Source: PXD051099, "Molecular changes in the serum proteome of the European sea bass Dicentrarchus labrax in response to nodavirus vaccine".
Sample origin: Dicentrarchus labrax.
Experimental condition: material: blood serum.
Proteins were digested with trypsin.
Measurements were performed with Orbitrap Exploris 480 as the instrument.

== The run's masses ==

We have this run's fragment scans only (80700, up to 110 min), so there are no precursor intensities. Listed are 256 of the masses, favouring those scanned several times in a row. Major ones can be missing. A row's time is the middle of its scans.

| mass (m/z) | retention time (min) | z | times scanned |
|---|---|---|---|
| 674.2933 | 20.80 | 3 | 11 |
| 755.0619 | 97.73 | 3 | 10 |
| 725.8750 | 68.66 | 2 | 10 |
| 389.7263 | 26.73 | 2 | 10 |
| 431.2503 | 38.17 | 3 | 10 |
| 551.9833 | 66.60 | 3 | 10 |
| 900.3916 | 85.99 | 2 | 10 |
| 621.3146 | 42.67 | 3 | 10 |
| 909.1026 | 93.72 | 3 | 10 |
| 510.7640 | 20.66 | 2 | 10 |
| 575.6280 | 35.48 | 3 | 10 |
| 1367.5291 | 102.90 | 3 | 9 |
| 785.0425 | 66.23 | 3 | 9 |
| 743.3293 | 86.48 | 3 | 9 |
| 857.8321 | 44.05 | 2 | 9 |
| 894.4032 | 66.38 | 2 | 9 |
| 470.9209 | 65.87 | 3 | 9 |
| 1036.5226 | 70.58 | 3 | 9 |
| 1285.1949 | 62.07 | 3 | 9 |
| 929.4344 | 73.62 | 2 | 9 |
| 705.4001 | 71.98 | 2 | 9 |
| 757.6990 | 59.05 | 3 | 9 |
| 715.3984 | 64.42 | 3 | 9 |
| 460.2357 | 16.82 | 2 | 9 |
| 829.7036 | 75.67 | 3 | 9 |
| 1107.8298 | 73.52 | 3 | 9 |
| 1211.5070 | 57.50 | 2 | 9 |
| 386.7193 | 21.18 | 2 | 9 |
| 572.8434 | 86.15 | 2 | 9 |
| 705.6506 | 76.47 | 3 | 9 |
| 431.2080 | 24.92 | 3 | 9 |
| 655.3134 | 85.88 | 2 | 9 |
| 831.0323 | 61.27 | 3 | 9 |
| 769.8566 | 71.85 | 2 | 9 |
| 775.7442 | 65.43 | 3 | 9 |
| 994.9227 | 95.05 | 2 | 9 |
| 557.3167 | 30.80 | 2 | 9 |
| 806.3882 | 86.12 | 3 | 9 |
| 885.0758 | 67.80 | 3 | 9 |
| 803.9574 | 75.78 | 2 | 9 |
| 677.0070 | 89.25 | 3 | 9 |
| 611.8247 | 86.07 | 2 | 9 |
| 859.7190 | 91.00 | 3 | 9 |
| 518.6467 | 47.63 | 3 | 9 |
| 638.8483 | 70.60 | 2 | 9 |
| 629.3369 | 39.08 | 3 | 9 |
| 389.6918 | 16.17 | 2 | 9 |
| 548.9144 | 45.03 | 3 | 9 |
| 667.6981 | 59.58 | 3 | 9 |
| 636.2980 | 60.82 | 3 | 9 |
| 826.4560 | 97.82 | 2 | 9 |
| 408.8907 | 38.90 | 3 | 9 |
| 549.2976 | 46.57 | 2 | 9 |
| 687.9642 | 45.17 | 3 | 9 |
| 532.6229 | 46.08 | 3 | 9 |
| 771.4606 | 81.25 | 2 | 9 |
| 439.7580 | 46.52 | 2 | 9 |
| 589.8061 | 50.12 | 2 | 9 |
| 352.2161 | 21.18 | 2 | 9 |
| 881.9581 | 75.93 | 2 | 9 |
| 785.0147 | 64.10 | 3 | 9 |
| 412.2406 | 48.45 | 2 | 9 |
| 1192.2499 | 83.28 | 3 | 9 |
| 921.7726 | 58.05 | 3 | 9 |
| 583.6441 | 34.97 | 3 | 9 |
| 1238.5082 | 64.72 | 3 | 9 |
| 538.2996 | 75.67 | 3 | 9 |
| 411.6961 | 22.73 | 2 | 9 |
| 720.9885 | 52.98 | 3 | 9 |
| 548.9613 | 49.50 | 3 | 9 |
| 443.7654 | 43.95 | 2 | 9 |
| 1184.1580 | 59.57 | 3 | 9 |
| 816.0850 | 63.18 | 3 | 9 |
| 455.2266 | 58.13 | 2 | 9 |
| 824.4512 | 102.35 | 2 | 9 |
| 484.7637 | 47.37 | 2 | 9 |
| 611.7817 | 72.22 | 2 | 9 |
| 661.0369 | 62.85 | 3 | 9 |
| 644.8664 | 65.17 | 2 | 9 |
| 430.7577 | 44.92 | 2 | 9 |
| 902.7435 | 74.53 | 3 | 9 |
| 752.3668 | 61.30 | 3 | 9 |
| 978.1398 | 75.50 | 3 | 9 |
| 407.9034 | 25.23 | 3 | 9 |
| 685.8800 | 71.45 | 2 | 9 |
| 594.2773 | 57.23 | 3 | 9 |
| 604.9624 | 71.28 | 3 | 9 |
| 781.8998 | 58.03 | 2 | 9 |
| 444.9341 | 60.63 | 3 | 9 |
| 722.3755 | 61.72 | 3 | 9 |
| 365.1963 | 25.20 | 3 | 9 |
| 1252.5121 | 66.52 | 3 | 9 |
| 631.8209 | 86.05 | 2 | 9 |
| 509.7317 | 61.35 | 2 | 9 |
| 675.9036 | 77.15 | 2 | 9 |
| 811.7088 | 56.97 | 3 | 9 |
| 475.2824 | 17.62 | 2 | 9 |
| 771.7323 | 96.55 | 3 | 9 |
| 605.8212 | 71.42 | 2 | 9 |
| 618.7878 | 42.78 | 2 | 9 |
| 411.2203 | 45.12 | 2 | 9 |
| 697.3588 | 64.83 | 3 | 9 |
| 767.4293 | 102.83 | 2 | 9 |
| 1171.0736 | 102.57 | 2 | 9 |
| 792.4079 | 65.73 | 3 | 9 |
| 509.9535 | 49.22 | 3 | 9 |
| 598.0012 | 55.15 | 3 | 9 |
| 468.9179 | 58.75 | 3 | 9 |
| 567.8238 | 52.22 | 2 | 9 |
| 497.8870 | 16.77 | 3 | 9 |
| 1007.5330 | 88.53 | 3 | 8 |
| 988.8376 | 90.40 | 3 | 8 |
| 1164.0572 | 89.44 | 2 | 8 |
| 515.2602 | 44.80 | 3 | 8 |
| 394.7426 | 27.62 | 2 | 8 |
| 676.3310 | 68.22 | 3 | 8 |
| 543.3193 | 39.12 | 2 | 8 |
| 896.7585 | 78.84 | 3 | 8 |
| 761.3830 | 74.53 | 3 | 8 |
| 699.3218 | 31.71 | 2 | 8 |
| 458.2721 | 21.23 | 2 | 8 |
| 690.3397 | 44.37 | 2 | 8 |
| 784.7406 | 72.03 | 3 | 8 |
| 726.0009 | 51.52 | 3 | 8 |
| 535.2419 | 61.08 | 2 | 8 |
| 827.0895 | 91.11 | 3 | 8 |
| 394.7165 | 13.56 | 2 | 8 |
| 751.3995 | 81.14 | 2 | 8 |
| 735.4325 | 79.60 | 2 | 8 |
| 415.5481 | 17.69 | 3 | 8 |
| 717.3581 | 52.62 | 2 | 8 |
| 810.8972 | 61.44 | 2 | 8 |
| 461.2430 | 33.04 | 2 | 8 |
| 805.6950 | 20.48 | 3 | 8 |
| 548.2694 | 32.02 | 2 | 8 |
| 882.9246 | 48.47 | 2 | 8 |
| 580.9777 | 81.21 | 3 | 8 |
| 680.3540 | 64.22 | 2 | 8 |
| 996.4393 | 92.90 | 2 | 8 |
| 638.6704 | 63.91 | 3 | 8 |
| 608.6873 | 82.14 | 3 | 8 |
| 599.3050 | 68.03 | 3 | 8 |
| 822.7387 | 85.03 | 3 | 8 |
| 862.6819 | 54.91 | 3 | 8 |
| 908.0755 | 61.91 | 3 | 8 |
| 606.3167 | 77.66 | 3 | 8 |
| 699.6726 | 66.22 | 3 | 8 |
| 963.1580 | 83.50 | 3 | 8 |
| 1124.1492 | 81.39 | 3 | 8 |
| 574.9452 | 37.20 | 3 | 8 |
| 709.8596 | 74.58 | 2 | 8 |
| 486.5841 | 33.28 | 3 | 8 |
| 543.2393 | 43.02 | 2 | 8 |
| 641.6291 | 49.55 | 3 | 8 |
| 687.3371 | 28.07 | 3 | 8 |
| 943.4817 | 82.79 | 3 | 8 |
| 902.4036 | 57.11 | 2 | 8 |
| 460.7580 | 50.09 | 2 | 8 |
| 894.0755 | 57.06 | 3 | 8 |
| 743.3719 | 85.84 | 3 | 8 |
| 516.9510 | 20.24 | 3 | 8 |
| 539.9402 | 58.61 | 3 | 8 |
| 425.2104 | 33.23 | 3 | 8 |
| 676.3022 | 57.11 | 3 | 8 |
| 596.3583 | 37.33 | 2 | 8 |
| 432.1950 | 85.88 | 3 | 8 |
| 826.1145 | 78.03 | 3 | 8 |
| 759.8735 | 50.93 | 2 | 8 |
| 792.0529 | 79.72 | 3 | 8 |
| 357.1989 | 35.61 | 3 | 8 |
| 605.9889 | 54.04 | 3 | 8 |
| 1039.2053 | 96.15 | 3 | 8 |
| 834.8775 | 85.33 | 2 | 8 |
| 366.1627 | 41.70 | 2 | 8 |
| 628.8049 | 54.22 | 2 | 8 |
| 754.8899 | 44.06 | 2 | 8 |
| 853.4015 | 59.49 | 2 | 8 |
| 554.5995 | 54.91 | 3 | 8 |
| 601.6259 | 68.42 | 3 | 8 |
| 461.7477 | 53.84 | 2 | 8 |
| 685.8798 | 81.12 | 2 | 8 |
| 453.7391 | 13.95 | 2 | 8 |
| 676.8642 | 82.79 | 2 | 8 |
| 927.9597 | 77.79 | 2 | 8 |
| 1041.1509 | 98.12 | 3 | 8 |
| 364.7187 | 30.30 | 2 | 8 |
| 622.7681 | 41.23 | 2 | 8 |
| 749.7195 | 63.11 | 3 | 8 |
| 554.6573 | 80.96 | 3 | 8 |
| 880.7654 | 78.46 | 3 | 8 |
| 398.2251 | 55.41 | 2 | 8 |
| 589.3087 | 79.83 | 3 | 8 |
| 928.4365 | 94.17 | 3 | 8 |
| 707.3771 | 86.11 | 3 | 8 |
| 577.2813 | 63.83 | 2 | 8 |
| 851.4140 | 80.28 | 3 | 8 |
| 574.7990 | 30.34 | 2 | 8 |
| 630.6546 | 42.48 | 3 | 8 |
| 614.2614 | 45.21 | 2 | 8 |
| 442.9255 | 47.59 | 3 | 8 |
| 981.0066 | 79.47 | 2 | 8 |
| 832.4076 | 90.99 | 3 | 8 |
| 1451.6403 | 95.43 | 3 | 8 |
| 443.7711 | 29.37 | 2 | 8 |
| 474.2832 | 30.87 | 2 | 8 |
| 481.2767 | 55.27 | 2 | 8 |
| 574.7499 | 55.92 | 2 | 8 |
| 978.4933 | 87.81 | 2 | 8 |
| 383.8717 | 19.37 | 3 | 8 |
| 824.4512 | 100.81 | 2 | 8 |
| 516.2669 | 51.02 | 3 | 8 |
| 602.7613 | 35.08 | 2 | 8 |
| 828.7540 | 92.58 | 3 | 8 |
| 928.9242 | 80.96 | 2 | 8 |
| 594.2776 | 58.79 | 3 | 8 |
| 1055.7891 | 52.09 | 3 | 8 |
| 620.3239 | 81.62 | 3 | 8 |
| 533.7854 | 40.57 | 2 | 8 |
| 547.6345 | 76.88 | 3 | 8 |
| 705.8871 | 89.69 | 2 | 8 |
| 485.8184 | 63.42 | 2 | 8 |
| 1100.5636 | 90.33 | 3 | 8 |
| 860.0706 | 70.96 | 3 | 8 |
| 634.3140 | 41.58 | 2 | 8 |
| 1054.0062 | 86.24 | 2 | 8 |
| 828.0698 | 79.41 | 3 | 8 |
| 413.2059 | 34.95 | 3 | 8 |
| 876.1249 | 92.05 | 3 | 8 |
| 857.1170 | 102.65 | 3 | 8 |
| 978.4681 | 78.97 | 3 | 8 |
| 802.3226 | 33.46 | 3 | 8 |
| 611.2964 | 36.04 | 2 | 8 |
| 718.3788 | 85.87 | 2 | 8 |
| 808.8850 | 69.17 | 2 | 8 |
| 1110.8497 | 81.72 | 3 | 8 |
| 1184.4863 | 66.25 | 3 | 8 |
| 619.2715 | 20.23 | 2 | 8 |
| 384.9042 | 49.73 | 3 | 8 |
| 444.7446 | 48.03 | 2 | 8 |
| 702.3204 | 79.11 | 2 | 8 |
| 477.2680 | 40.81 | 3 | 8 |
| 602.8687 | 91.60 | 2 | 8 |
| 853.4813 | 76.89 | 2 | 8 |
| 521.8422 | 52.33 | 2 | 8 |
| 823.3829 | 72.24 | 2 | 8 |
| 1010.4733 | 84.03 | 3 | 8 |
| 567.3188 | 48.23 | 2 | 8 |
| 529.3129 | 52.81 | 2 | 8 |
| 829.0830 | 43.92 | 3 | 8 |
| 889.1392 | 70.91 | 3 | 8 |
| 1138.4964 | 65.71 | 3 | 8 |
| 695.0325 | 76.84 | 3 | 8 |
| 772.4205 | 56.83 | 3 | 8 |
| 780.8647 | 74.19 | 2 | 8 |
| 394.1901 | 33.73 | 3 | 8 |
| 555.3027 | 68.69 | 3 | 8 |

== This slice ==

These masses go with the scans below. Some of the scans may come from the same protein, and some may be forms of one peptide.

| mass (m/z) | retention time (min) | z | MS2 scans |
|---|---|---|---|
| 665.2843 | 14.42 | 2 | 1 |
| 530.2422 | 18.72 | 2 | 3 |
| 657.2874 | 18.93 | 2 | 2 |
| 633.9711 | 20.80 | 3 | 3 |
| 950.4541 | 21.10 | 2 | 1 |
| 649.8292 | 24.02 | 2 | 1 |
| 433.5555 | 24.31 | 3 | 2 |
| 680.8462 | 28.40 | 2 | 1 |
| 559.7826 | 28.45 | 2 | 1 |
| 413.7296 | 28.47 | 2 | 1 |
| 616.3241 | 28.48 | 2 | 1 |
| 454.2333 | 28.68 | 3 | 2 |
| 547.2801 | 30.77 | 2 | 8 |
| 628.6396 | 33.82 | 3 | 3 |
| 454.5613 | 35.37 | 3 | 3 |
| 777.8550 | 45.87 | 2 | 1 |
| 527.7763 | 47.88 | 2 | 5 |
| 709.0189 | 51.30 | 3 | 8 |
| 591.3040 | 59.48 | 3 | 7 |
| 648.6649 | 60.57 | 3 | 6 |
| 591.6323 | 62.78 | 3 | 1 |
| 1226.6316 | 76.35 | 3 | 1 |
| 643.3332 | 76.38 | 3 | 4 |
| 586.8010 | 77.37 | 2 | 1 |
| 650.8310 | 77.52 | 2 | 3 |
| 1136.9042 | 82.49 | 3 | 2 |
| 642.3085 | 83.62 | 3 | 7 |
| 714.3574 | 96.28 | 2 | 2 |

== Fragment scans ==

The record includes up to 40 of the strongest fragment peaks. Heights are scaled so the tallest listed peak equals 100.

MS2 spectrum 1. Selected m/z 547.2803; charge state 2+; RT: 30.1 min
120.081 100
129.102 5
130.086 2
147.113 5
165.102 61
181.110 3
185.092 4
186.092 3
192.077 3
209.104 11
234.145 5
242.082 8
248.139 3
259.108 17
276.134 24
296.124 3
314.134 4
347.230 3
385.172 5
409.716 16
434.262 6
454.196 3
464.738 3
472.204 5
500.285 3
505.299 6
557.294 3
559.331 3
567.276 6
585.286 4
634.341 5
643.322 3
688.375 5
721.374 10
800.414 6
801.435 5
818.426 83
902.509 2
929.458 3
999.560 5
Assignments: y1 (147.11); y2 (234.15); y3 (347.23); y4 (434.26); y5 (505.30); y6 (634.34); y7 (721.37); y8 (818.43); y8(2+) (409.72); b2 (276.13); y1-H2O (129.10); y1-NH3 (130.09); y8-H2O (800.41); y9-NH3 (929.46); y9-H2O(2+) (464.74); b2-NH3 (259.11); a2 (248.14); internal PS (185.09); internal PSE-H2O (296.12); internal PSE (314.13); internal PSEA (385.17); internal PSEAS (472.20); internal PSEASL (585.29); imm. F (120.08)
Best hit: FQPSEASLSK - 99%
Likely also present: AHISFSPTLEQQRK, 3+, precursor 547.96. Ions: b2 (209.10); y4 (559.33); b6 (643.32); y5 (688.38); y7 (902.51); y8 (999.56)

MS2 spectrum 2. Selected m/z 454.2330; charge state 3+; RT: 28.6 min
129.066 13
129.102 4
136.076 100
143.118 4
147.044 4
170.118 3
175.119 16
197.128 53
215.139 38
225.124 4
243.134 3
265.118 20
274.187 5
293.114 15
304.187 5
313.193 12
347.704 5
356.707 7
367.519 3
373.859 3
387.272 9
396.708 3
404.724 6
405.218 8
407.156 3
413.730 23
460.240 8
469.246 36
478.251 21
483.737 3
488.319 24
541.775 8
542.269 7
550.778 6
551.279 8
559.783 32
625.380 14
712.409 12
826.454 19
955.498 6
Assignments: y1 (175.12); y2 (274.19); y3 (387.27); y4 (488.32); y5 (625.38); y5(2+) (313.19); y6 (712.41); y6(2+) (356.71); y7 (826.45); y7(2+) (413.73); y8 (955.50); y8(2+) (478.25); y9(2+) (559.78); b2 (243.13); y5-H2O(2+) (304.19); y6-H2O(2+) (347.70); y7-H2O(2+) (404.72); y7-NH3(2+) (405.22); y8-H2O(2+) (469.25); y9-H2O(2+) (550.78); b2-H2O (225.12); a2 (215.14); internal YE-CO (265.12); internal YE (293.11); internal YEN (407.16); imm. Y (136.08); y9-H2O(2+)+i (551.28)
Best hit: EIYENSHTLVR - 99%

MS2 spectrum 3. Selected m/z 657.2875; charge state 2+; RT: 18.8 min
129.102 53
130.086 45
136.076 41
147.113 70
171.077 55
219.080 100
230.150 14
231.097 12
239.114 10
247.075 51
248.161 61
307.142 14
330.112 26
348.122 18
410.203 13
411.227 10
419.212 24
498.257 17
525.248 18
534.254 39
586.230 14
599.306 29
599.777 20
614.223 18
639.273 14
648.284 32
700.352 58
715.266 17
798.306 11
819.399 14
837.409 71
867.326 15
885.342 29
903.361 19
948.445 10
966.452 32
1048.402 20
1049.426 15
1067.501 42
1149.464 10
Assignments: y1 (147.11); y2 (248.16); y3 (411.23); y4 (498.26); y5 (599.31); y6 (700.35); y7 (837.41); y7(2+) (419.21); y8 (966.45); y9 (1067.50); y9(2+) (534.25); y10(2+) (599.78); b2 (247.08); b3 (348.12); b5 (614.22); b6 (715.27); b8 (903.36); y1-H2O (129.10); y1-NH3 (130.09); y2-H2O (230.15); y7-H2O (819.40); y7-H2O(2+) (410.20); y8-H2O (948.45); y9-H2O(2+) (525.25); b3-H2O (330.11); b7-H2O (798.31); b8-H2O (885.34); b9-H2O (1048.40); a2 (219.08); a5 (586.23); precursor-H2O(2+) (648.28); internal TE (231.10); internal HT (239.11); imm. Y (136.08)
Best hit: DMTEHTTSYTK - 99%

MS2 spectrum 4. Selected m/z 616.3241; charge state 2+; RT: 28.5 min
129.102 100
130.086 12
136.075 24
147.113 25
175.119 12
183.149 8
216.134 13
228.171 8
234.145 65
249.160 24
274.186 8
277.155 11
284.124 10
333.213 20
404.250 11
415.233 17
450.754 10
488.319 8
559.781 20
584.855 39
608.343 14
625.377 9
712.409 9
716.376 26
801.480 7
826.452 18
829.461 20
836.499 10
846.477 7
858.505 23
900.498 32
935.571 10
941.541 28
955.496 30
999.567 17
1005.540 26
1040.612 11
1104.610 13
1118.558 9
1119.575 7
Relative to scan 2, the neutral mass is about 129.04 Da lighter. The peaks in common include that scan's y1, y2, y4, y5, y6, y7, y8 and y9(2+).
Assignments: y1 (175.12); y2 (274.19); y4 (488.32); y5 (625.38); y6 (712.41); y7 (826.45); y8 (955.50); y9 (1118.56); y9(2+) (559.78); b2 (277.16); a2 (249.16); imm. Y (136.08)
Best hit: IYENSHTLVR - 99%

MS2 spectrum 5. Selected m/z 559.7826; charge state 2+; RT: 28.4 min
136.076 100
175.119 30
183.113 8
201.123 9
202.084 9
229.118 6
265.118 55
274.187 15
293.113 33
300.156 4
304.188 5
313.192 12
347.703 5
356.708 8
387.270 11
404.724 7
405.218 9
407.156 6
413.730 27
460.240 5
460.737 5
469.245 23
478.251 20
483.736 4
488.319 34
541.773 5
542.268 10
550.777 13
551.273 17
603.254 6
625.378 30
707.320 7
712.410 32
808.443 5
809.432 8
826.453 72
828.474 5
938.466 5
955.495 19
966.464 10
Relative to scan 4, the neutral mass is about 113.08 Da lighter. Shared peaks include that scan's y1, y2, y4, y5, y6, y7 and y8.
Assignments: y1 (175.12); y2 (274.19); y3 (387.27); y4 (488.32); y5 (625.38); y5(2+) (313.19); y6 (712.41); y6(2+) (356.71); y7 (826.45); y7(2+) (413.73); y8 (955.50); y8(2+) (478.25); b2 (293.11); b3 (407.16); y5-H2O(2+) (304.19); y6-H2O(2+) (347.70); y7-H2O (808.44); y7-NH3 (809.43); y7-H2O(2+) (404.72); y7-NH3(2+) (405.22); y8-NH3 (938.47); y8-H2O(2+) (469.25); a2 (265.12); precursor-H2O(2+) (550.78); precursor-NH3(2+) (551.27); internal NS (202.08); imm. Y (136.08)
Best hit: YENSHTLVR - 99%

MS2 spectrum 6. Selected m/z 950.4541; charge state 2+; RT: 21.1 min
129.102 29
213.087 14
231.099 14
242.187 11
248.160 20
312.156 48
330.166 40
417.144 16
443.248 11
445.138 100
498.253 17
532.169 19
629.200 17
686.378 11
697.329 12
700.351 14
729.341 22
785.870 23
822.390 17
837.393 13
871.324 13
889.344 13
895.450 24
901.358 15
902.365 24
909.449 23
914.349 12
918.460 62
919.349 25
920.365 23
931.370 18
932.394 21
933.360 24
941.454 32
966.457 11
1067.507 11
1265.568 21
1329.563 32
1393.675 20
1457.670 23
Against scan 3, this peptide measures about 586.33 Da heavier. The peaks in common include scan 3's y2, y4, y6, y7, y8 and y9.
Assignments: y2 (248.16); y4 (498.25); y6 (700.35); y7 (837.39); y8 (966.46); y9 (1067.51); y11 (1329.56); y12 (1457.67); y12(2+) (729.34); y13(2+) (785.87); b2 (231.10); b3 (330.17); b4 (443.25); b6 (686.38); y1-H2O (129.10); y11-CH4SO (1265.57); y12-CH4SO(2+) (697.33); b2-H2O (213.09); b3-H2O (312.16); precursor-CH4SO(2+) (918.46); precursor-H2O(2+) (941.45)
Best hit: ETVIKDM(+15.99)TEHTTSYTK - 99%

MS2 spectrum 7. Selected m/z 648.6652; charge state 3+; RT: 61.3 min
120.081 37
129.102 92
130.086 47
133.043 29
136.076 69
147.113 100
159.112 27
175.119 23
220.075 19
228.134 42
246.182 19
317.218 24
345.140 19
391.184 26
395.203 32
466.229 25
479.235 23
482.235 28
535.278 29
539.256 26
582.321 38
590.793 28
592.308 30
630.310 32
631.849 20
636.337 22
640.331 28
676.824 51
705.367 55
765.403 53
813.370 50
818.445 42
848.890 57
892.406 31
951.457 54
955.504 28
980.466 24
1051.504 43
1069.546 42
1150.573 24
Assignments: y1 (147.11); y7 (765.40); y1-H2O (129.10); y1-NH3 (130.09); imm. F (120.08)
Best hit: QMLKEM(+15.99)TSTIDVGLSFK - 45%; QM(+15.99)LKEMTSTIDVGLSFK - 15%
The fragments leave the site open.

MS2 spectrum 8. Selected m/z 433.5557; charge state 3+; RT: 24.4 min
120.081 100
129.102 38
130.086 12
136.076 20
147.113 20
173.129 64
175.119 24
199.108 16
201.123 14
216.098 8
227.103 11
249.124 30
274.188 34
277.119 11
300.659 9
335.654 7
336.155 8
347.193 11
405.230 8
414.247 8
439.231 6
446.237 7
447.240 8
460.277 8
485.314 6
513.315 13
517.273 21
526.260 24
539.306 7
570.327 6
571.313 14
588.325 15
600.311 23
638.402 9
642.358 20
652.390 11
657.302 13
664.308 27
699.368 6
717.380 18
Assignments: y1 (175.12); y3 (439.23); y4 (526.26); y5 (657.30); b4 (414.25); b5 (513.32); b6 (642.36); b2-NH3(2+) (120.08); imm. Y (136.08)
Best hit: VRGTVEMSTYR - 99%

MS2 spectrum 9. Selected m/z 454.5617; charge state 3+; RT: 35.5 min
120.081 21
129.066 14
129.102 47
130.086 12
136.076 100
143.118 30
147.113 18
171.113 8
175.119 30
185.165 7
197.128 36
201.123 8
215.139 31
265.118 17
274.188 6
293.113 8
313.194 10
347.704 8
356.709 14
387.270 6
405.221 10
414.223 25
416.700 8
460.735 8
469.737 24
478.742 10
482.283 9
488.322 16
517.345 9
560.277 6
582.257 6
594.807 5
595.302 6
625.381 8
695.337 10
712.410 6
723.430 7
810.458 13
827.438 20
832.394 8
Relative to scan 2, this peptide measures about 0.99 Da heavier. Shared peaks include scan 2's y1, y2, y3, y4, y5, y5(2+), y6 and y6(2+). Shifted by that mass, divided by the ion's charge: that scan's y7 to 827.44, y7(2+) to 414.22, y8(2+) to 478.74, y9(2+) to 560.28.
Assignments: y1 (175.12); y2 (274.19); y3 (387.27); y4 (488.32); y5 (625.38); y5(2+) (313.19); y6 (712.41); y6(2+) (356.71); y7 (827.44); y7(2+) (414.22); y8(2+) (478.74); y9(2+) (560.28); y6-H2O(2+) (347.70); y7-H2O(2+) (405.22); y8-H2O(2+) (469.74); a2 (215.14); internal YE-CO (265.12); internal YE (293.11); imm. Y (136.08)
Best hit: EIYEN(+0.98)SHTLVR - 99%

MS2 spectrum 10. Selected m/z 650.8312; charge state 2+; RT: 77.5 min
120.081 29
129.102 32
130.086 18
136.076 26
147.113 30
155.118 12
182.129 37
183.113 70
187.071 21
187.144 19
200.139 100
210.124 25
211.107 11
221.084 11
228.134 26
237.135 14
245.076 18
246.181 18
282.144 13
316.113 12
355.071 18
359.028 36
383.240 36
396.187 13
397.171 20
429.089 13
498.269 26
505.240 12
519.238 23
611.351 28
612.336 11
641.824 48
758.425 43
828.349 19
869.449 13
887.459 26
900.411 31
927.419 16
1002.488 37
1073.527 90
Assignments: y1 (147.11); y2 (246.18); y3 (383.24); y4 (498.27); y5 (611.35); y6 (758.43); y7 (887.46); y8 (1002.49); y9 (1073.53); b2 (228.13); y1-H2O (129.10); y1-NH3 (130.09); y7-H2O (869.45); b2-H2O (210.12); b2-NH3 (211.11); b3-NH3 (282.14); b4-H2O (396.19); b4-NH3 (397.17); b8-H2O (900.41); b9-H2O(2+) (519.24); a2 (200.14); precursor-H2O(2+) (641.82); internal AD (187.07); internal HV (237.14); internal DE (245.08); internal ADE (316.11); imm. F (120.08)
Best hit: QVADEFLDHVK - 99%

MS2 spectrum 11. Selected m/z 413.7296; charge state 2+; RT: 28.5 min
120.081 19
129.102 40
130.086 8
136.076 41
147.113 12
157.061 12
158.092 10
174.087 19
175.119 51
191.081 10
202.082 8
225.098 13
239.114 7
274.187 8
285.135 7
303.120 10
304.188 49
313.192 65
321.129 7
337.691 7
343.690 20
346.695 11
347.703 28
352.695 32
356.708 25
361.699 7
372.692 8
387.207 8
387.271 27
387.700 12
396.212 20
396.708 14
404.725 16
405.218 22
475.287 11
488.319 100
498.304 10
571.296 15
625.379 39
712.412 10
Relative to scan 5, the neutral mass is about 292.11 Da lighter. The peaks in common include that scan's y1, y2, y3, y4, y5, y5(2+), y6 and y6(2+).
Assignments: y1 (175.12); y2 (274.19); y3 (387.27); y4 (488.32); y5 (625.38); y5(2+) (313.19); y6 (712.41); y6(2+) (356.71); b2 (202.08); y1-NH3 (158.09); y5-H2O(2+) (304.19); y6-H2O(2+) (347.70); b3-H2O (321.13); a2 (174.09); precursor-H2O(2+) (404.73); precursor-NH3(2+) (405.22); internal SH (225.10); internal HT (239.11)
Best hit: NSHTLVR - 99%

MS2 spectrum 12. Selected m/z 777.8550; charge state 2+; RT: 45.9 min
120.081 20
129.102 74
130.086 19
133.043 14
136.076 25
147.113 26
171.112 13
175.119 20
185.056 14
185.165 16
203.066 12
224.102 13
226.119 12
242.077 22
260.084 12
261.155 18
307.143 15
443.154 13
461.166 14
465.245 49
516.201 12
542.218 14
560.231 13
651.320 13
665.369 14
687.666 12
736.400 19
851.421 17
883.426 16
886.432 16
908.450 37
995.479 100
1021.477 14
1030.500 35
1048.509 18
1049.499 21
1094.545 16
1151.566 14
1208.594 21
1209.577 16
Assignments: y1 (147.11); y2 (261.16); y4 (465.25); y6 (665.37); y7 (736.40); y8 (851.42); y9 (908.45); y10 (995.48); y11 (1094.55); y12 (1151.57); y13 (1208.59); b2 (203.07); b3 (260.08); b6 (461.17); b7 (560.23); y1-H2O (129.10); y1-NH3 (130.09); b2-H2O (185.06); b3-H2O (242.08); b6-H2O (443.15); b7-H2O (542.22); internal IG (171.11); imm. F (120.08)
Best hit: DSGSGGVSGDASIGFNK - 99%

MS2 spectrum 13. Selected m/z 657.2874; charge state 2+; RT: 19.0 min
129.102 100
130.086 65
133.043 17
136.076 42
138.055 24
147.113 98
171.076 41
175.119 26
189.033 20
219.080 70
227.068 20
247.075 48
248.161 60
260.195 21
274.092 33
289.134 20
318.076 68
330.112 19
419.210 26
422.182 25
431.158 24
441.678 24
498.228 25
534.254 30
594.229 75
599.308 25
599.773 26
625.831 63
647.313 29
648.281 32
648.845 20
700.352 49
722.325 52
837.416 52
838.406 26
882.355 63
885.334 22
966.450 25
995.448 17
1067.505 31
The same precursor as scan 3 and at about the same time. The peaks in common include scan 3's y5, y6, y7, y7(2+), y8, y9, y9(2+) and y10(2+).
Assignments: y1 (147.11); y2 (248.16); y5 (599.31); y6 (700.35); y7 (837.42); y7(2+) (419.21); y8 (966.45); y9 (1067.51); y9(2+) (534.25); y10(2+) (599.77); b2 (247.08); y1-H2O (129.10); y1-NH3 (130.09); b3-H2O (330.11); b8-H2O (885.33); a2 (219.08); precursor-H2O(2+) (648.28); imm. Y (136.08)
Best hit: DMTEHTTSYTK - 99%

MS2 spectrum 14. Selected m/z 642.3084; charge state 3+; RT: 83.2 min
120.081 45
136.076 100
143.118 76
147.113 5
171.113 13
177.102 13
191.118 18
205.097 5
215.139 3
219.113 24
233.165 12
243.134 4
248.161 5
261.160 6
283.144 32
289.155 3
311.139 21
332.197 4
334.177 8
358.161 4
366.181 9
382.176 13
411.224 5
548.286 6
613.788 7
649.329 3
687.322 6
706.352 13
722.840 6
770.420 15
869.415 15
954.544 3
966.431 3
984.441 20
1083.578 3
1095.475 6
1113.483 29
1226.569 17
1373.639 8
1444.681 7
Assignments: y1 (147.11); y2 (248.16); y3 (411.22); y4 (548.29); y5 (649.33); y6 (706.35); y7 (869.42); y8 (984.44); y9 (1113.48); y10 (1226.57); y10(2+) (613.79); y11 (1373.64); y11(2+) (687.32); y12 (1444.68); y12(2+) (722.84); b2 (171.11); b3 (334.18); y8-H2O (966.43); y9-H2O (1095.48); a2 (143.12); internal FA-CO (191.12); internal LE-CO (215.14); internal FA (219.11); internal FL-CO (233.17); internal LE (243.13); internal FL (261.16); internal YF-CO (283.14); internal YF (311.14); internal AFL (332.20); internal LED (358.16); internal FAF (366.18); internal YFA (382.18); imm. F (120.08); imm. Y (136.08)
Best hit: GIYFAFLEDYGTHYTK - 99%

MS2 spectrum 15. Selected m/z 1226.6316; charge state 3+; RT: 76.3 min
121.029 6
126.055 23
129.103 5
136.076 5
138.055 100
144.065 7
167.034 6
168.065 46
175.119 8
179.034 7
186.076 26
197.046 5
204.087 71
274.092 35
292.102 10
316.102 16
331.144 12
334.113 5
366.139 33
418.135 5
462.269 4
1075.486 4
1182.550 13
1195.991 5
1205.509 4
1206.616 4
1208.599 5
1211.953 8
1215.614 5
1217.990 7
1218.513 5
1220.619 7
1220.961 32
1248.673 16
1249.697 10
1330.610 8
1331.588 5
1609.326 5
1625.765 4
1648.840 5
Assignments: y1 (175.12); y4 (462.27); y21(2+) (1248.67); b10 (1182.55); precursor-H2O(3+) (1220.62); precursor-NH3(3+) (1220.96); imm. Y (136.08)
Best hit: LRNPNTEQNDRLPWNVGVLHYQTLVEETVSR - 60%

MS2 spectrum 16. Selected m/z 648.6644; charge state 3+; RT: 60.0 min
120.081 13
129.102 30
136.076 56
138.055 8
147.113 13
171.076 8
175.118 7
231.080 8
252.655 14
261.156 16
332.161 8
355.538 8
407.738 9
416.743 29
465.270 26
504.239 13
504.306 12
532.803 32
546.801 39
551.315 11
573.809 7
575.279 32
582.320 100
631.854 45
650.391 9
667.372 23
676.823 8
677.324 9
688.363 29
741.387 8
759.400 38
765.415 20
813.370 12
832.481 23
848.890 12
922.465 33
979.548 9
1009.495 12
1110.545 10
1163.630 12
Assignments: y1 (147.11); y5 (551.32); y6 (650.39); y7 (765.42); y9 (979.55); y1-H2O (129.10); imm. F (120.08)
Best hit: QMLKEM(+15.99)TSTIDVGLSFK - 65%; QM(+15.99)LKEMTSTIDVGLSFK - 20%
The fragments leave the site open.

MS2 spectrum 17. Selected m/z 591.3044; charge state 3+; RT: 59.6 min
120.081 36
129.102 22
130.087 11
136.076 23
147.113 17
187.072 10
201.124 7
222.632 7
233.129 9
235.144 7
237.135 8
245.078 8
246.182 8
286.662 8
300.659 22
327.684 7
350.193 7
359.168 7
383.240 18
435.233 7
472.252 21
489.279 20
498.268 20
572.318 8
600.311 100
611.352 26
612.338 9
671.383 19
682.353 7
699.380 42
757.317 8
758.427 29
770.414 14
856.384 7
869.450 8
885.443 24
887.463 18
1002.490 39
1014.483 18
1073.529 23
Against scan 10, this peptide measures about 471.24 Da heavier. Recurring here: that scan's y2, y3, y4, y5, y6, y7, y8 and y9. Shifted by that mass: scan 10's b2 to 699.38 (b6 here).
Assignments: y1 (147.11); y2 (246.18); y3 (383.24); y4 (498.27); y5 (611.35); y6 (758.43); y7 (887.46); y8 (1002.49); y9 (1073.53); b3 (359.17); b4 (472.25); b5 (600.31); b5(2+) (300.66); b6 (699.38); b6(2+) (350.19); b7 (770.41); b8 (885.44); b9 (1014.48); y1-H2O (129.10); y1-NH3 (130.09); y7-H2O (869.45); y7-H2O(2+) (435.23); b6-NH3 (682.35); a5 (572.32); a6 (671.38); internal AD (187.07); internal HV (237.14); internal DE (245.08); imm. F (120.08)
Best hit: SRDLQVADEFLDHVK - 99%

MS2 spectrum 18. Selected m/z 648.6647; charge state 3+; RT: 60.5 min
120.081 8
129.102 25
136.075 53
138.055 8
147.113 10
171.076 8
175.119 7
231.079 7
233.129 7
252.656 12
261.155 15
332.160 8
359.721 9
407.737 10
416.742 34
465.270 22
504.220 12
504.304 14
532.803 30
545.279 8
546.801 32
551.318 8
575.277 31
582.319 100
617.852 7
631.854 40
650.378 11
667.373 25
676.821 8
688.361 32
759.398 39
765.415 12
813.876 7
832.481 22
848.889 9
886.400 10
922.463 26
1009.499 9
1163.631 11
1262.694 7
Assignments: y1 (147.11); y5 (551.32); y6 (650.38); y7 (765.42); y1-H2O (129.10); imm. F (120.08)
Best hit: QMLKEM(+15.99)TSTIDVGLSFK - 65%; QM(+15.99)LKEMTSTIDVGLSFK - 25%
The fragments leave the site open.

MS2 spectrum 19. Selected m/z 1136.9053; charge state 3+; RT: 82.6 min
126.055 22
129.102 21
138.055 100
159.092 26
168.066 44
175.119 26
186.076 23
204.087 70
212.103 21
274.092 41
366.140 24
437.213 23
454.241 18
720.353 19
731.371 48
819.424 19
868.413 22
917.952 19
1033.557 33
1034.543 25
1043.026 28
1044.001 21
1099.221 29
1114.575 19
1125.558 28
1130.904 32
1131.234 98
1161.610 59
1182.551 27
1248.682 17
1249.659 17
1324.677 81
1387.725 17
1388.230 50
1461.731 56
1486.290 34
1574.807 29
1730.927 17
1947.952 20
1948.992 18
Assignments: y1 (175.12); y6 (720.35); y7 (819.42); y9 (1033.56); y10 (1161.61); y11 (1324.68); y12 (1461.73); y12(2+) (731.37); y13 (1574.81); y15 (1730.93); y21(2+) (1248.68); b2 (212.10); b10 (1182.55); b15(2+) (868.41); b16(2+) (917.95); b17 (1947.95); b18(2+) (1043.03); precursor-H2O(3+) (1130.90); precursor-NH3(3+) (1131.23); imm. W (159.09)
Best hit: NPNTEQNDRLPWNVGVLHYQTLVEETVSR - 90%

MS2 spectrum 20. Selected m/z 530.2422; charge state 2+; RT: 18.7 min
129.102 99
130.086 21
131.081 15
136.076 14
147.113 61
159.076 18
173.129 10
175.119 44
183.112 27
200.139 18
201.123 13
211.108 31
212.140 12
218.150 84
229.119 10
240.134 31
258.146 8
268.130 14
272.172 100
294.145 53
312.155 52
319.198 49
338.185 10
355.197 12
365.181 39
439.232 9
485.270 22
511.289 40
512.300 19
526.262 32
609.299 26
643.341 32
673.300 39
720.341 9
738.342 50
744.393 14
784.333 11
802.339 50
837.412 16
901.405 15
Compared with scan 8, the neutral mass is about 239.18 Da lighter. Shared peaks include that scan's y1, y3 and y4.
Assignments: y1 (175.12); y2 (338.19); y3 (439.23); y4 (526.26); y5 (673.30); y6 (802.34); y7 (901.41); b2 (159.08); b3 (258.15); y5-CH4SO (609.30); y6-CH4SO (738.34); y6-H2O (784.33); y7-CH4SO (837.41); b3-H2O (240.13); a2 (131.08); imm. Y (136.08)
Best hit: GTVEM(+15.99)STYR - 99%

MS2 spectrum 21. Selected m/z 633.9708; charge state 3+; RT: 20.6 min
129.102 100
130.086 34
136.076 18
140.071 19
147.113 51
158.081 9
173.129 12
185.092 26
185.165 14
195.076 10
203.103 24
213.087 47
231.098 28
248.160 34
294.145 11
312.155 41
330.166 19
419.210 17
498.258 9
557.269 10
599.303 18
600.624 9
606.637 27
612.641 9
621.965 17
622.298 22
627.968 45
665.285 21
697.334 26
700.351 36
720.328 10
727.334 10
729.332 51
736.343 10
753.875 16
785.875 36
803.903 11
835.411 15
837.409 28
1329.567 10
Same neutral mass as scan 6, at another charge. Shared peaks include that scan's b3, y2, y4, y6, y7, y11, y12(2+) and y13(2+).
Assignments: y1 (147.11); y2 (248.16); y4 (498.26); y5 (599.30); y6 (700.35); y7 (837.41); y7(2+) (419.21); y11 (1329.57); y11(2+) (665.29); y12(2+) (729.33); y13(2+) (785.88); y14(2+) (835.41); b2 (231.10); b3 (330.17); y1-H2O (129.10); y1-NH3 (130.09); y12-CH4SO(2+) (697.33); y12-H2O(2+) (720.33); y13-CH4SO(2+) (753.88); b2-H2O (213.09); b3-H2O (312.16); b13-H2O(2+) (736.34); a2 (203.10); precursor-CH4SO(3+) (612.64); precursor-H2O(3+) (627.97); imm. Y (136.08)
Best hit: ETVIKDM(+15.99)TEHTTSYTK - 99%

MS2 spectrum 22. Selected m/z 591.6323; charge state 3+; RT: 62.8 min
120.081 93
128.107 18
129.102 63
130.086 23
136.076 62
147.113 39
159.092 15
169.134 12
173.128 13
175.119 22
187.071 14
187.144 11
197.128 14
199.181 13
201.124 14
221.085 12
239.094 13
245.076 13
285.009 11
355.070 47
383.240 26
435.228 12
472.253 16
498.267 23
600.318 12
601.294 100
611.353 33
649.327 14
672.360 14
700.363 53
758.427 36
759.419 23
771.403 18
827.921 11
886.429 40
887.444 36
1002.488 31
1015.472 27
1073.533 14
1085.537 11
Compared with scan 17, this peptide measures about 0.98 Da heavier. The peaks in common include that scan's b4, y1, y3, y4, y5, y6, y8 and y9. Shifted by that mass: scan 17's b5 to 601.29, b6 to 700.36, b7 to 771.40, b8 to 886.43, b9 to 1015.47.
Assignments: y1 (147.11); y3 (383.24); y4 (498.27); y5 (611.35); y6 (758.43); y8 (1002.49); y9 (1073.53); b4 (472.25); b5 (601.29); b6 (700.36); b7 (771.40); b8 (886.43); b9 (1015.47); y1-H2O (129.10); y1-NH3 (130.09); y7-H2O(2+) (435.23); internal AD (187.07); internal DE (245.08); imm. F (120.08)
Best hit: SRDLQ(+0.98)VADEFLDHVK - 99%

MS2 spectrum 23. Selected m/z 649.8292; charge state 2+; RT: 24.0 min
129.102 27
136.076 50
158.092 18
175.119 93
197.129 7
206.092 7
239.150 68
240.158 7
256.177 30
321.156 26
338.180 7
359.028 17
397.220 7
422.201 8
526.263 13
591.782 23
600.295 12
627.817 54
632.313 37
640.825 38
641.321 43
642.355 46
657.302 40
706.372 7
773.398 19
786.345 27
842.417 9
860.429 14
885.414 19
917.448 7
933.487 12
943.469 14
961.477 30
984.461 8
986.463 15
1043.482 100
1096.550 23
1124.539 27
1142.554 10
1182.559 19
The same neutral mass as scan 8, at another charge and at about the same time. Recurring here: scan 8's b6, y1, y4 and y5.
Assignments: y1 (175.12); y2 (338.18); y4 (526.26); y5 (657.30); y6 (786.35); y7 (885.41); y8 (986.46); y9 (1043.48); y10(2+) (600.30); b2 (256.18); b6 (642.36); b7 (773.40); b8 (860.43); b9 (961.48); b10 (1124.54); y1-NH3 (158.09); y2-NH3 (321.16); y3-NH3 (422.20); y10-NH3 (1182.56); y10-NH3(2+) (591.78); b2-NH3 (239.15); b4-NH3 (397.22); b8-H2O (842.42); b9-H2O (943.47); a9 (933.49); a10 (1096.55); precursor-H2O(2+) (640.83); precursor-NH3(2+) (641.32); imm. Y (136.08)
Best hit: VRGTVEMSTYR - 99%

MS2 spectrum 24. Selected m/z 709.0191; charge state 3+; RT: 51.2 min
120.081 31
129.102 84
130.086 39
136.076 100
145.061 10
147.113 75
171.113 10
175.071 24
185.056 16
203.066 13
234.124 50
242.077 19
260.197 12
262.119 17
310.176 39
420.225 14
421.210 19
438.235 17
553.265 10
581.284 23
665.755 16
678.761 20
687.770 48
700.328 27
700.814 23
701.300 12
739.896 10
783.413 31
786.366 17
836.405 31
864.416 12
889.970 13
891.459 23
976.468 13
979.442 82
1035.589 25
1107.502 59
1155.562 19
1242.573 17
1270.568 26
Compared with scan 12, the neutral mass is about 570.34 Da heavier. The peaks in common include scan 12's b2 and y1. Shifted by that mass: scan 12's y4 to 1035.59 (y9 here).
Assignments: y1 (147.11); y2 (260.20); y9 (1035.59); y14(2+) (739.90); y15(2+) (783.41); y18(2+) (889.97); b2 (203.07); y1-H2O (129.10); y1-NH3 (130.09); b2-H2O (185.06); b3-H2O (242.08); a2 (175.07); imm. F (120.08)
Best hit: DSGSGGVSGDASIGFNKETVIK - 90%

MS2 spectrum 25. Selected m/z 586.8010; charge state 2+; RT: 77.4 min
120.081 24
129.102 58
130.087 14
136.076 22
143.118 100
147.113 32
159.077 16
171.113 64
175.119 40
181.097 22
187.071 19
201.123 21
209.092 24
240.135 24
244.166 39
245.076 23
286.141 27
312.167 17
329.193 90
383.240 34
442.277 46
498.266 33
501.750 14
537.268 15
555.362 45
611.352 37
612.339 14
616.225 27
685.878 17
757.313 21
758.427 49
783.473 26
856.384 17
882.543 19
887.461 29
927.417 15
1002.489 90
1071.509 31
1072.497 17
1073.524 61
Against scan 10, this peptide measures about 128.06 Da lighter. The peaks in common include that scan's y1, y3, y4, y5, y6, y7, y8 and y9.
Assignments: y1 (147.11); y3 (383.24); y4 (498.27); y5 (611.35); y6 (758.43); y7 (887.46); y8 (1002.49); y8(2+) (501.75); y9 (1073.52); y9(2+) (537.27); b2 (171.11); b3 (286.14); b8 (927.42); y1-H2O (129.10); y1-NH3 (130.09); a2 (143.12); internal AD-CO (159.08); internal AD (187.07); internal DE (245.08); imm. F (120.08)
Best hit: VADEFLDHVK - 99%

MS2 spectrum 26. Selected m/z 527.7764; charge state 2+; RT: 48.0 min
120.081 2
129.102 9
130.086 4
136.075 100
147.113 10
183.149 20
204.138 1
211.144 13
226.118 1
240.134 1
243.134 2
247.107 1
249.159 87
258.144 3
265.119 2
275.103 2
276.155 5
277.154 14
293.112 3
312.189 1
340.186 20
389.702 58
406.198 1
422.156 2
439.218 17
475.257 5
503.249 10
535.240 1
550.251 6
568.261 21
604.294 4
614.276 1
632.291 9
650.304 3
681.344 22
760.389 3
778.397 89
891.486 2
Assignments: y1 (147.11); y2 (276.16); y3 (439.22); y4 (568.26); y5 (681.34); y6 (778.40); y6(2+) (389.70); y7 (891.49); b2 (277.15); y1-H2O (129.10); y1-NH3 (130.09); y2-H2O (258.14); y4-H2O (550.25); y6-H2O (760.39); a2 (249.16); internal LP-CO (183.15); internal LP (211.14); internal LE (243.13); internal EY-CO (265.12); internal EY-H2O (275.10); internal EY (293.11); internal PLE (340.19); internal LEY (406.20); internal EYE (422.16); internal PLEY (503.25); internal LEYE (535.24); internal PLEYE (632.29); imm. Y (136.08)
Best hit: YLPLEYEK - 99%

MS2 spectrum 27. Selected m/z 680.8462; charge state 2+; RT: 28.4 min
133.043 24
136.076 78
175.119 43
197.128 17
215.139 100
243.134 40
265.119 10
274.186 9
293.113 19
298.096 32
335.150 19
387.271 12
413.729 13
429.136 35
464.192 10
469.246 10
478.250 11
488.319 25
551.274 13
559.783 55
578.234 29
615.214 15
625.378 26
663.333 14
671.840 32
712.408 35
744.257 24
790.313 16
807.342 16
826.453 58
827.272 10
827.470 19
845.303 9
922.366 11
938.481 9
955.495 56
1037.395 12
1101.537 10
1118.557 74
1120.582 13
Same neutral mass as scan 2, at another charge and at about the same time. Shared peaks include scan 2's y4, y5, y6, y7, y7(2+), y8, y8(2+) and y9(2+).
Assignments: y1 (175.12); y2 (274.19); y3 (387.27); y4 (488.32); y5 (625.38); y6 (712.41); y7 (826.45); y7(2+) (413.73); y8 (955.50); y8(2+) (478.25); y9 (1118.56); y9(2+) (559.78); b2 (243.13); y8-H2O(2+) (469.25); y9-NH3 (1101.54); y9-NH3(2+) (551.27); a2 (215.14); precursor-H2O(2+) (671.84); internal YE-CO (265.12); internal YE (293.11); imm. Y (136.08)
Best hit: EIYENSHTLVR - 99%
Likely also present: C(+57.02)HMWETC(+57.02)DDQTNEC(+57.02)R, 3+, precursor 681.25. Ions: b2 (298.10); y2 (335.15); b3 (429.14); y3 (464.19); y4 (578.23); b4 (615.21); b5 (744.26); y6 (807.34); b6 (845.30); y7 (922.37); y8 (1037.40)

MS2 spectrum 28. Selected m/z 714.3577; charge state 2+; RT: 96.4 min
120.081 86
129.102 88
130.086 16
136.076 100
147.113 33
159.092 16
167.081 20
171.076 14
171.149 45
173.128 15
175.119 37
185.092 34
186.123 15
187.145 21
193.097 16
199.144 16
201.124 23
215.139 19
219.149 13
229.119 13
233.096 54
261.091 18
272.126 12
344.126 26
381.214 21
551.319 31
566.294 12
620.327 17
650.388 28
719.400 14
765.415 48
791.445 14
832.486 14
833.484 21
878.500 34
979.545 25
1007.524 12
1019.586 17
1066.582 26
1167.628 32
Assignments: y1 (147.11); y3 (381.21); y5 (551.32); y6 (650.39); y7 (765.42); y8 (878.50); y9 (979.55); y10 (1066.58); y11 (1167.63); b2 (261.09); y1-H2O (129.10); y1-NH3 (130.09); b3-H2O (344.13); a2 (233.10); internal LS-CO (173.13); internal TI-CO (187.15); internal LS (201.12); internal TI (215.14); internal ID (229.12); internal DVG (272.13); imm. F (120.08)
Best hit: EMTSTIDVGLSFK - 99%

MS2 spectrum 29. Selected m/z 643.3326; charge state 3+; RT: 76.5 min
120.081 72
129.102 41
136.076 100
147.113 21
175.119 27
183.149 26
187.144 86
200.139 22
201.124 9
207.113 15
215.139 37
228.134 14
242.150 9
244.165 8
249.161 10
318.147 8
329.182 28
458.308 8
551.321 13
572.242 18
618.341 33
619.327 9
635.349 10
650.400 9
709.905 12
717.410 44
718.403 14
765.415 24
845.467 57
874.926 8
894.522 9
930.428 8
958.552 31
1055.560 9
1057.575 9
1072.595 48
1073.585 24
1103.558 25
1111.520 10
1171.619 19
Compared with scan 28, the neutral mass is about 500.28 Da heavier. Shared peaks include scan 28's y1, y5, y6 and y7.
Assignments: y1 (147.11); y5 (551.32); y6 (650.40); y7 (765.42); y1-H2O (129.10); imm. F (120.08)
Best hit: QMLKEMTSTIDVGLSFK - 90%
Likely also present: TLNLQVC(+57.02)ALVR, 2+, precursor 643.87. Ions: y1 (175.12); b2 (215.14); b3 (329.18); y4 (458.31); y5 (618.34); y6 (717.41); y7 (845.47); y8 (958.55); y9 (1072.60)

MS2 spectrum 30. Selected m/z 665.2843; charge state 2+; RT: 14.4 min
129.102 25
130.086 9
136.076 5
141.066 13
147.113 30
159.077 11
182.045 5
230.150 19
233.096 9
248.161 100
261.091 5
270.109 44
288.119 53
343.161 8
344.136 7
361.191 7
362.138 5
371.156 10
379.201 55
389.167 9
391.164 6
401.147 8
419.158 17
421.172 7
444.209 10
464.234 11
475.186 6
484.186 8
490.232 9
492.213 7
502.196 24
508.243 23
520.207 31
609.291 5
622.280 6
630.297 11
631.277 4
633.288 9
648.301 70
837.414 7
Against scan 3, this peptide measures about 15.99 Da heavier. The peaks in common include that scan's y1, y2 and y7.
Assignments: y1 (147.11); y2 (248.16); y7 (837.41); y1-H2O (129.10); y1-NH3 (130.09); y2-H2O (230.15); precursor-CH4SO(2+) (633.29); imm. Y (136.08)
Best hit: DM(+15.99)TEHTTSYTK - 90%

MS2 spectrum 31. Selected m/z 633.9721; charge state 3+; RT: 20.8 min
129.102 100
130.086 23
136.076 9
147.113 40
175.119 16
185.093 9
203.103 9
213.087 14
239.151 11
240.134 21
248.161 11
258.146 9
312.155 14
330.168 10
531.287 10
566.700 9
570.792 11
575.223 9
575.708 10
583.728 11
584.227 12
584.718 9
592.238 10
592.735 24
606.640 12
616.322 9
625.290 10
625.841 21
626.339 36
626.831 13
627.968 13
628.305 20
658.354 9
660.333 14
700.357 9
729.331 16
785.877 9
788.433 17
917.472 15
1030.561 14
Same neutral mass as scan 6, at another charge and at about the same time. Shared peaks include scan 6's b3, y2, y6, y12(2+) and y13(2+).
Assignments: y1 (147.11); y2 (248.16); y6 (700.36); y12(2+) (729.33); y13(2+) (785.88); b3 (330.17); y1-H2O (129.10); y1-NH3 (130.09); b2-H2O (213.09); b3-H2O (312.16); a2 (203.10); precursor-H2O(3+) (627.97); precursor-NH3(3+) (628.31); imm. Y (136.08)
Best hit: ETVIKDM(+15.99)TEHTTSYTK - 90%

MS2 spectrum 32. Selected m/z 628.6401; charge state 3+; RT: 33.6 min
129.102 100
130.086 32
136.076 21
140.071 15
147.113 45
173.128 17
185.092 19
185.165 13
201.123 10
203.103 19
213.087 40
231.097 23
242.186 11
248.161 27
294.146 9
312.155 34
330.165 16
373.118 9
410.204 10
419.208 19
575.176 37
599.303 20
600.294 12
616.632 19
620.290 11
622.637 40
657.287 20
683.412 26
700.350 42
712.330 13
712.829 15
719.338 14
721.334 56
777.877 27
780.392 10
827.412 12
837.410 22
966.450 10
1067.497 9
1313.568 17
Against scan 21, this peptide measures about 15.99 Da lighter. The peaks in common include that scan's b2, b3, y1, y2, y5, y6, y7 and y7(2+). Moved by the same mass, divided by the ion's charge: scan 21's y11 to 1313.57, y11(2+) to 657.29, y12(2+) to 721.33, y13(2+) to 777.88, y14(2+) to 827.41.
Assignments: y1 (147.11); y2 (248.16); y5 (599.30); y6 (700.35); y7 (837.41); y7(2+) (419.21); y8 (966.45); y9 (1067.50); y11 (1313.57); y11(2+) (657.29); y12(2+) (721.33); y13(2+) (777.88); y14(2+) (827.41); b2 (231.10); b3 (330.17); y1-H2O (129.10); y1-NH3 (130.09); y7-H2O(2+) (410.20); y12-H2O(2+) (712.33); b2-H2O (213.09); b3-H2O (312.16); a2 (203.10); precursor-H2O(3+) (622.64); internal TV-CO (173.13); internal TV (201.12); internal IK (242.19); imm. Y (136.08); y12-H2O(2+)+i (712.83)
Best hit: ETVIKDMTEHTTSYTK - 99%

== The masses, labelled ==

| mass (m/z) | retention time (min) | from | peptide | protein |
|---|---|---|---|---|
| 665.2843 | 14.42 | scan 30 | DM(+15.99)TEHTTSYTK | Complement component C9 (A0A8C4F532) |
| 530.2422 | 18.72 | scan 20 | GTVEM(+15.99)STYR | Complement component C9 (A0A8C4F532) |
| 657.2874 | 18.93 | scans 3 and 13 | DMTEHTTSYTK | Complement component C9 (A0A8C4F532) |
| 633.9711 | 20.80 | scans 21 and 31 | ETVIKDM(+15.99)TEHTTSYTK | Complement component C9 (A0A8C4F532) |
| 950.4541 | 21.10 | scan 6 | ETVIKDM(+15.99)TEHTTSYTK | Complement component C9 (A0A8C4F532) |
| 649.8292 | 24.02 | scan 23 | VRGTVEMSTYR | Complement component C9 (A0A8C4F532) |
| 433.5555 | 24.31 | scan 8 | VRGTVEMSTYR | Complement component C9 (A0A8C4F532) |
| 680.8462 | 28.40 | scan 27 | EIYENSHTLVR | Complement component C9 (A0A8C4F532) |
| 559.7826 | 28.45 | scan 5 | YENSHTLVR | Complement component C9 (A0A8C4F532) |
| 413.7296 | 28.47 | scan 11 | NSHTLVR | Complement component C9 (A0A8C4F532) |
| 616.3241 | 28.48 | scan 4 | IYENSHTLVR | Complement component C9 (A0A8C4F532) |
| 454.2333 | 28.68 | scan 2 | EIYENSHTLVR | Complement component C9 (A0A8C4F532) |
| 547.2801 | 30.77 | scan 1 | FQPSEASLSK | Complement component C9 (A0A8C4F532) |
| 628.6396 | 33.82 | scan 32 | ETVIKDMTEHTTSYTK | Complement component C9 (A0A8C4F532) |
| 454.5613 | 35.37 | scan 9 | EIYEN(+0.98)SHTLVR | Complement component C9 (A0A8C4F532) |
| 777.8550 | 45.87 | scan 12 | DSGSGGVSGDASIGFNK | Complement component C9 (A0A8C4F532) |
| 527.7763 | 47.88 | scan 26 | YLPLEYEK | Complement component C9 (A0A8C4F532) |
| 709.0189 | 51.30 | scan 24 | DSGSGGVSGDASIGFNKETVIK | Complement component C9 (A0A8C4F532) |
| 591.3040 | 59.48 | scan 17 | SRDLQVADEFLDHVK | Complement component C9 (A0A8C4F532) |
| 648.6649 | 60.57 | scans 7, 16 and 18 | QMLKEM(+15.99)TSTIDVGLSFK (site uncertain) | Complement component C9 (A0A8C4F532) |
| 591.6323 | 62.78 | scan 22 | SRDLQ(+0.98)VADEFLDHVK | Complement component C9 (A0A8C4F532) |
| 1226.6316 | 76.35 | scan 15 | LRNPNTEQNDRLPWNVGVLHYQTLVEETVSR (uncertain) | Complement component C9 (A0A8C4F532), if the peptide is right |
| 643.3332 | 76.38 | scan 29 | QMLKEMTSTIDVGLSFK | Complement component C9 (A0A8C4F532) |
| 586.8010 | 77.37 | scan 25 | VADEFLDHVK | Complement component C9 (A0A8C4F532) |
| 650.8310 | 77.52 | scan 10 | QVADEFLDHVK | Complement component C9 (A0A8C4F532) |
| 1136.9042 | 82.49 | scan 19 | NPNTEQNDRLPWNVGVLHYQTLVEETVSR | Complement component C9 (A0A8C4F532) |
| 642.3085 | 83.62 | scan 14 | GIYFAFLEDYGTHYTK | Complement component C9 (A0A8C4F532) |
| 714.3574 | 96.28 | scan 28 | EMTSTIDVGLSFK | Complement component C9 (A0A8C4F532) |

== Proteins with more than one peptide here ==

- Scans 1, 2, 3, 4, 5, 6, 8, 9, 10, 11, 12, 13, 14, 16, 17, 18, 19, 20, 21, 22, 23, 24, 25, 26, 27, 28, 29, 30, 31 and 32: 19 peptides of Complement component C9 (A0A8C4F532). These scans cover residues 243-342, 349-359 and 362-400 of its 654 residues. Scans 7 and 15 may belong here too.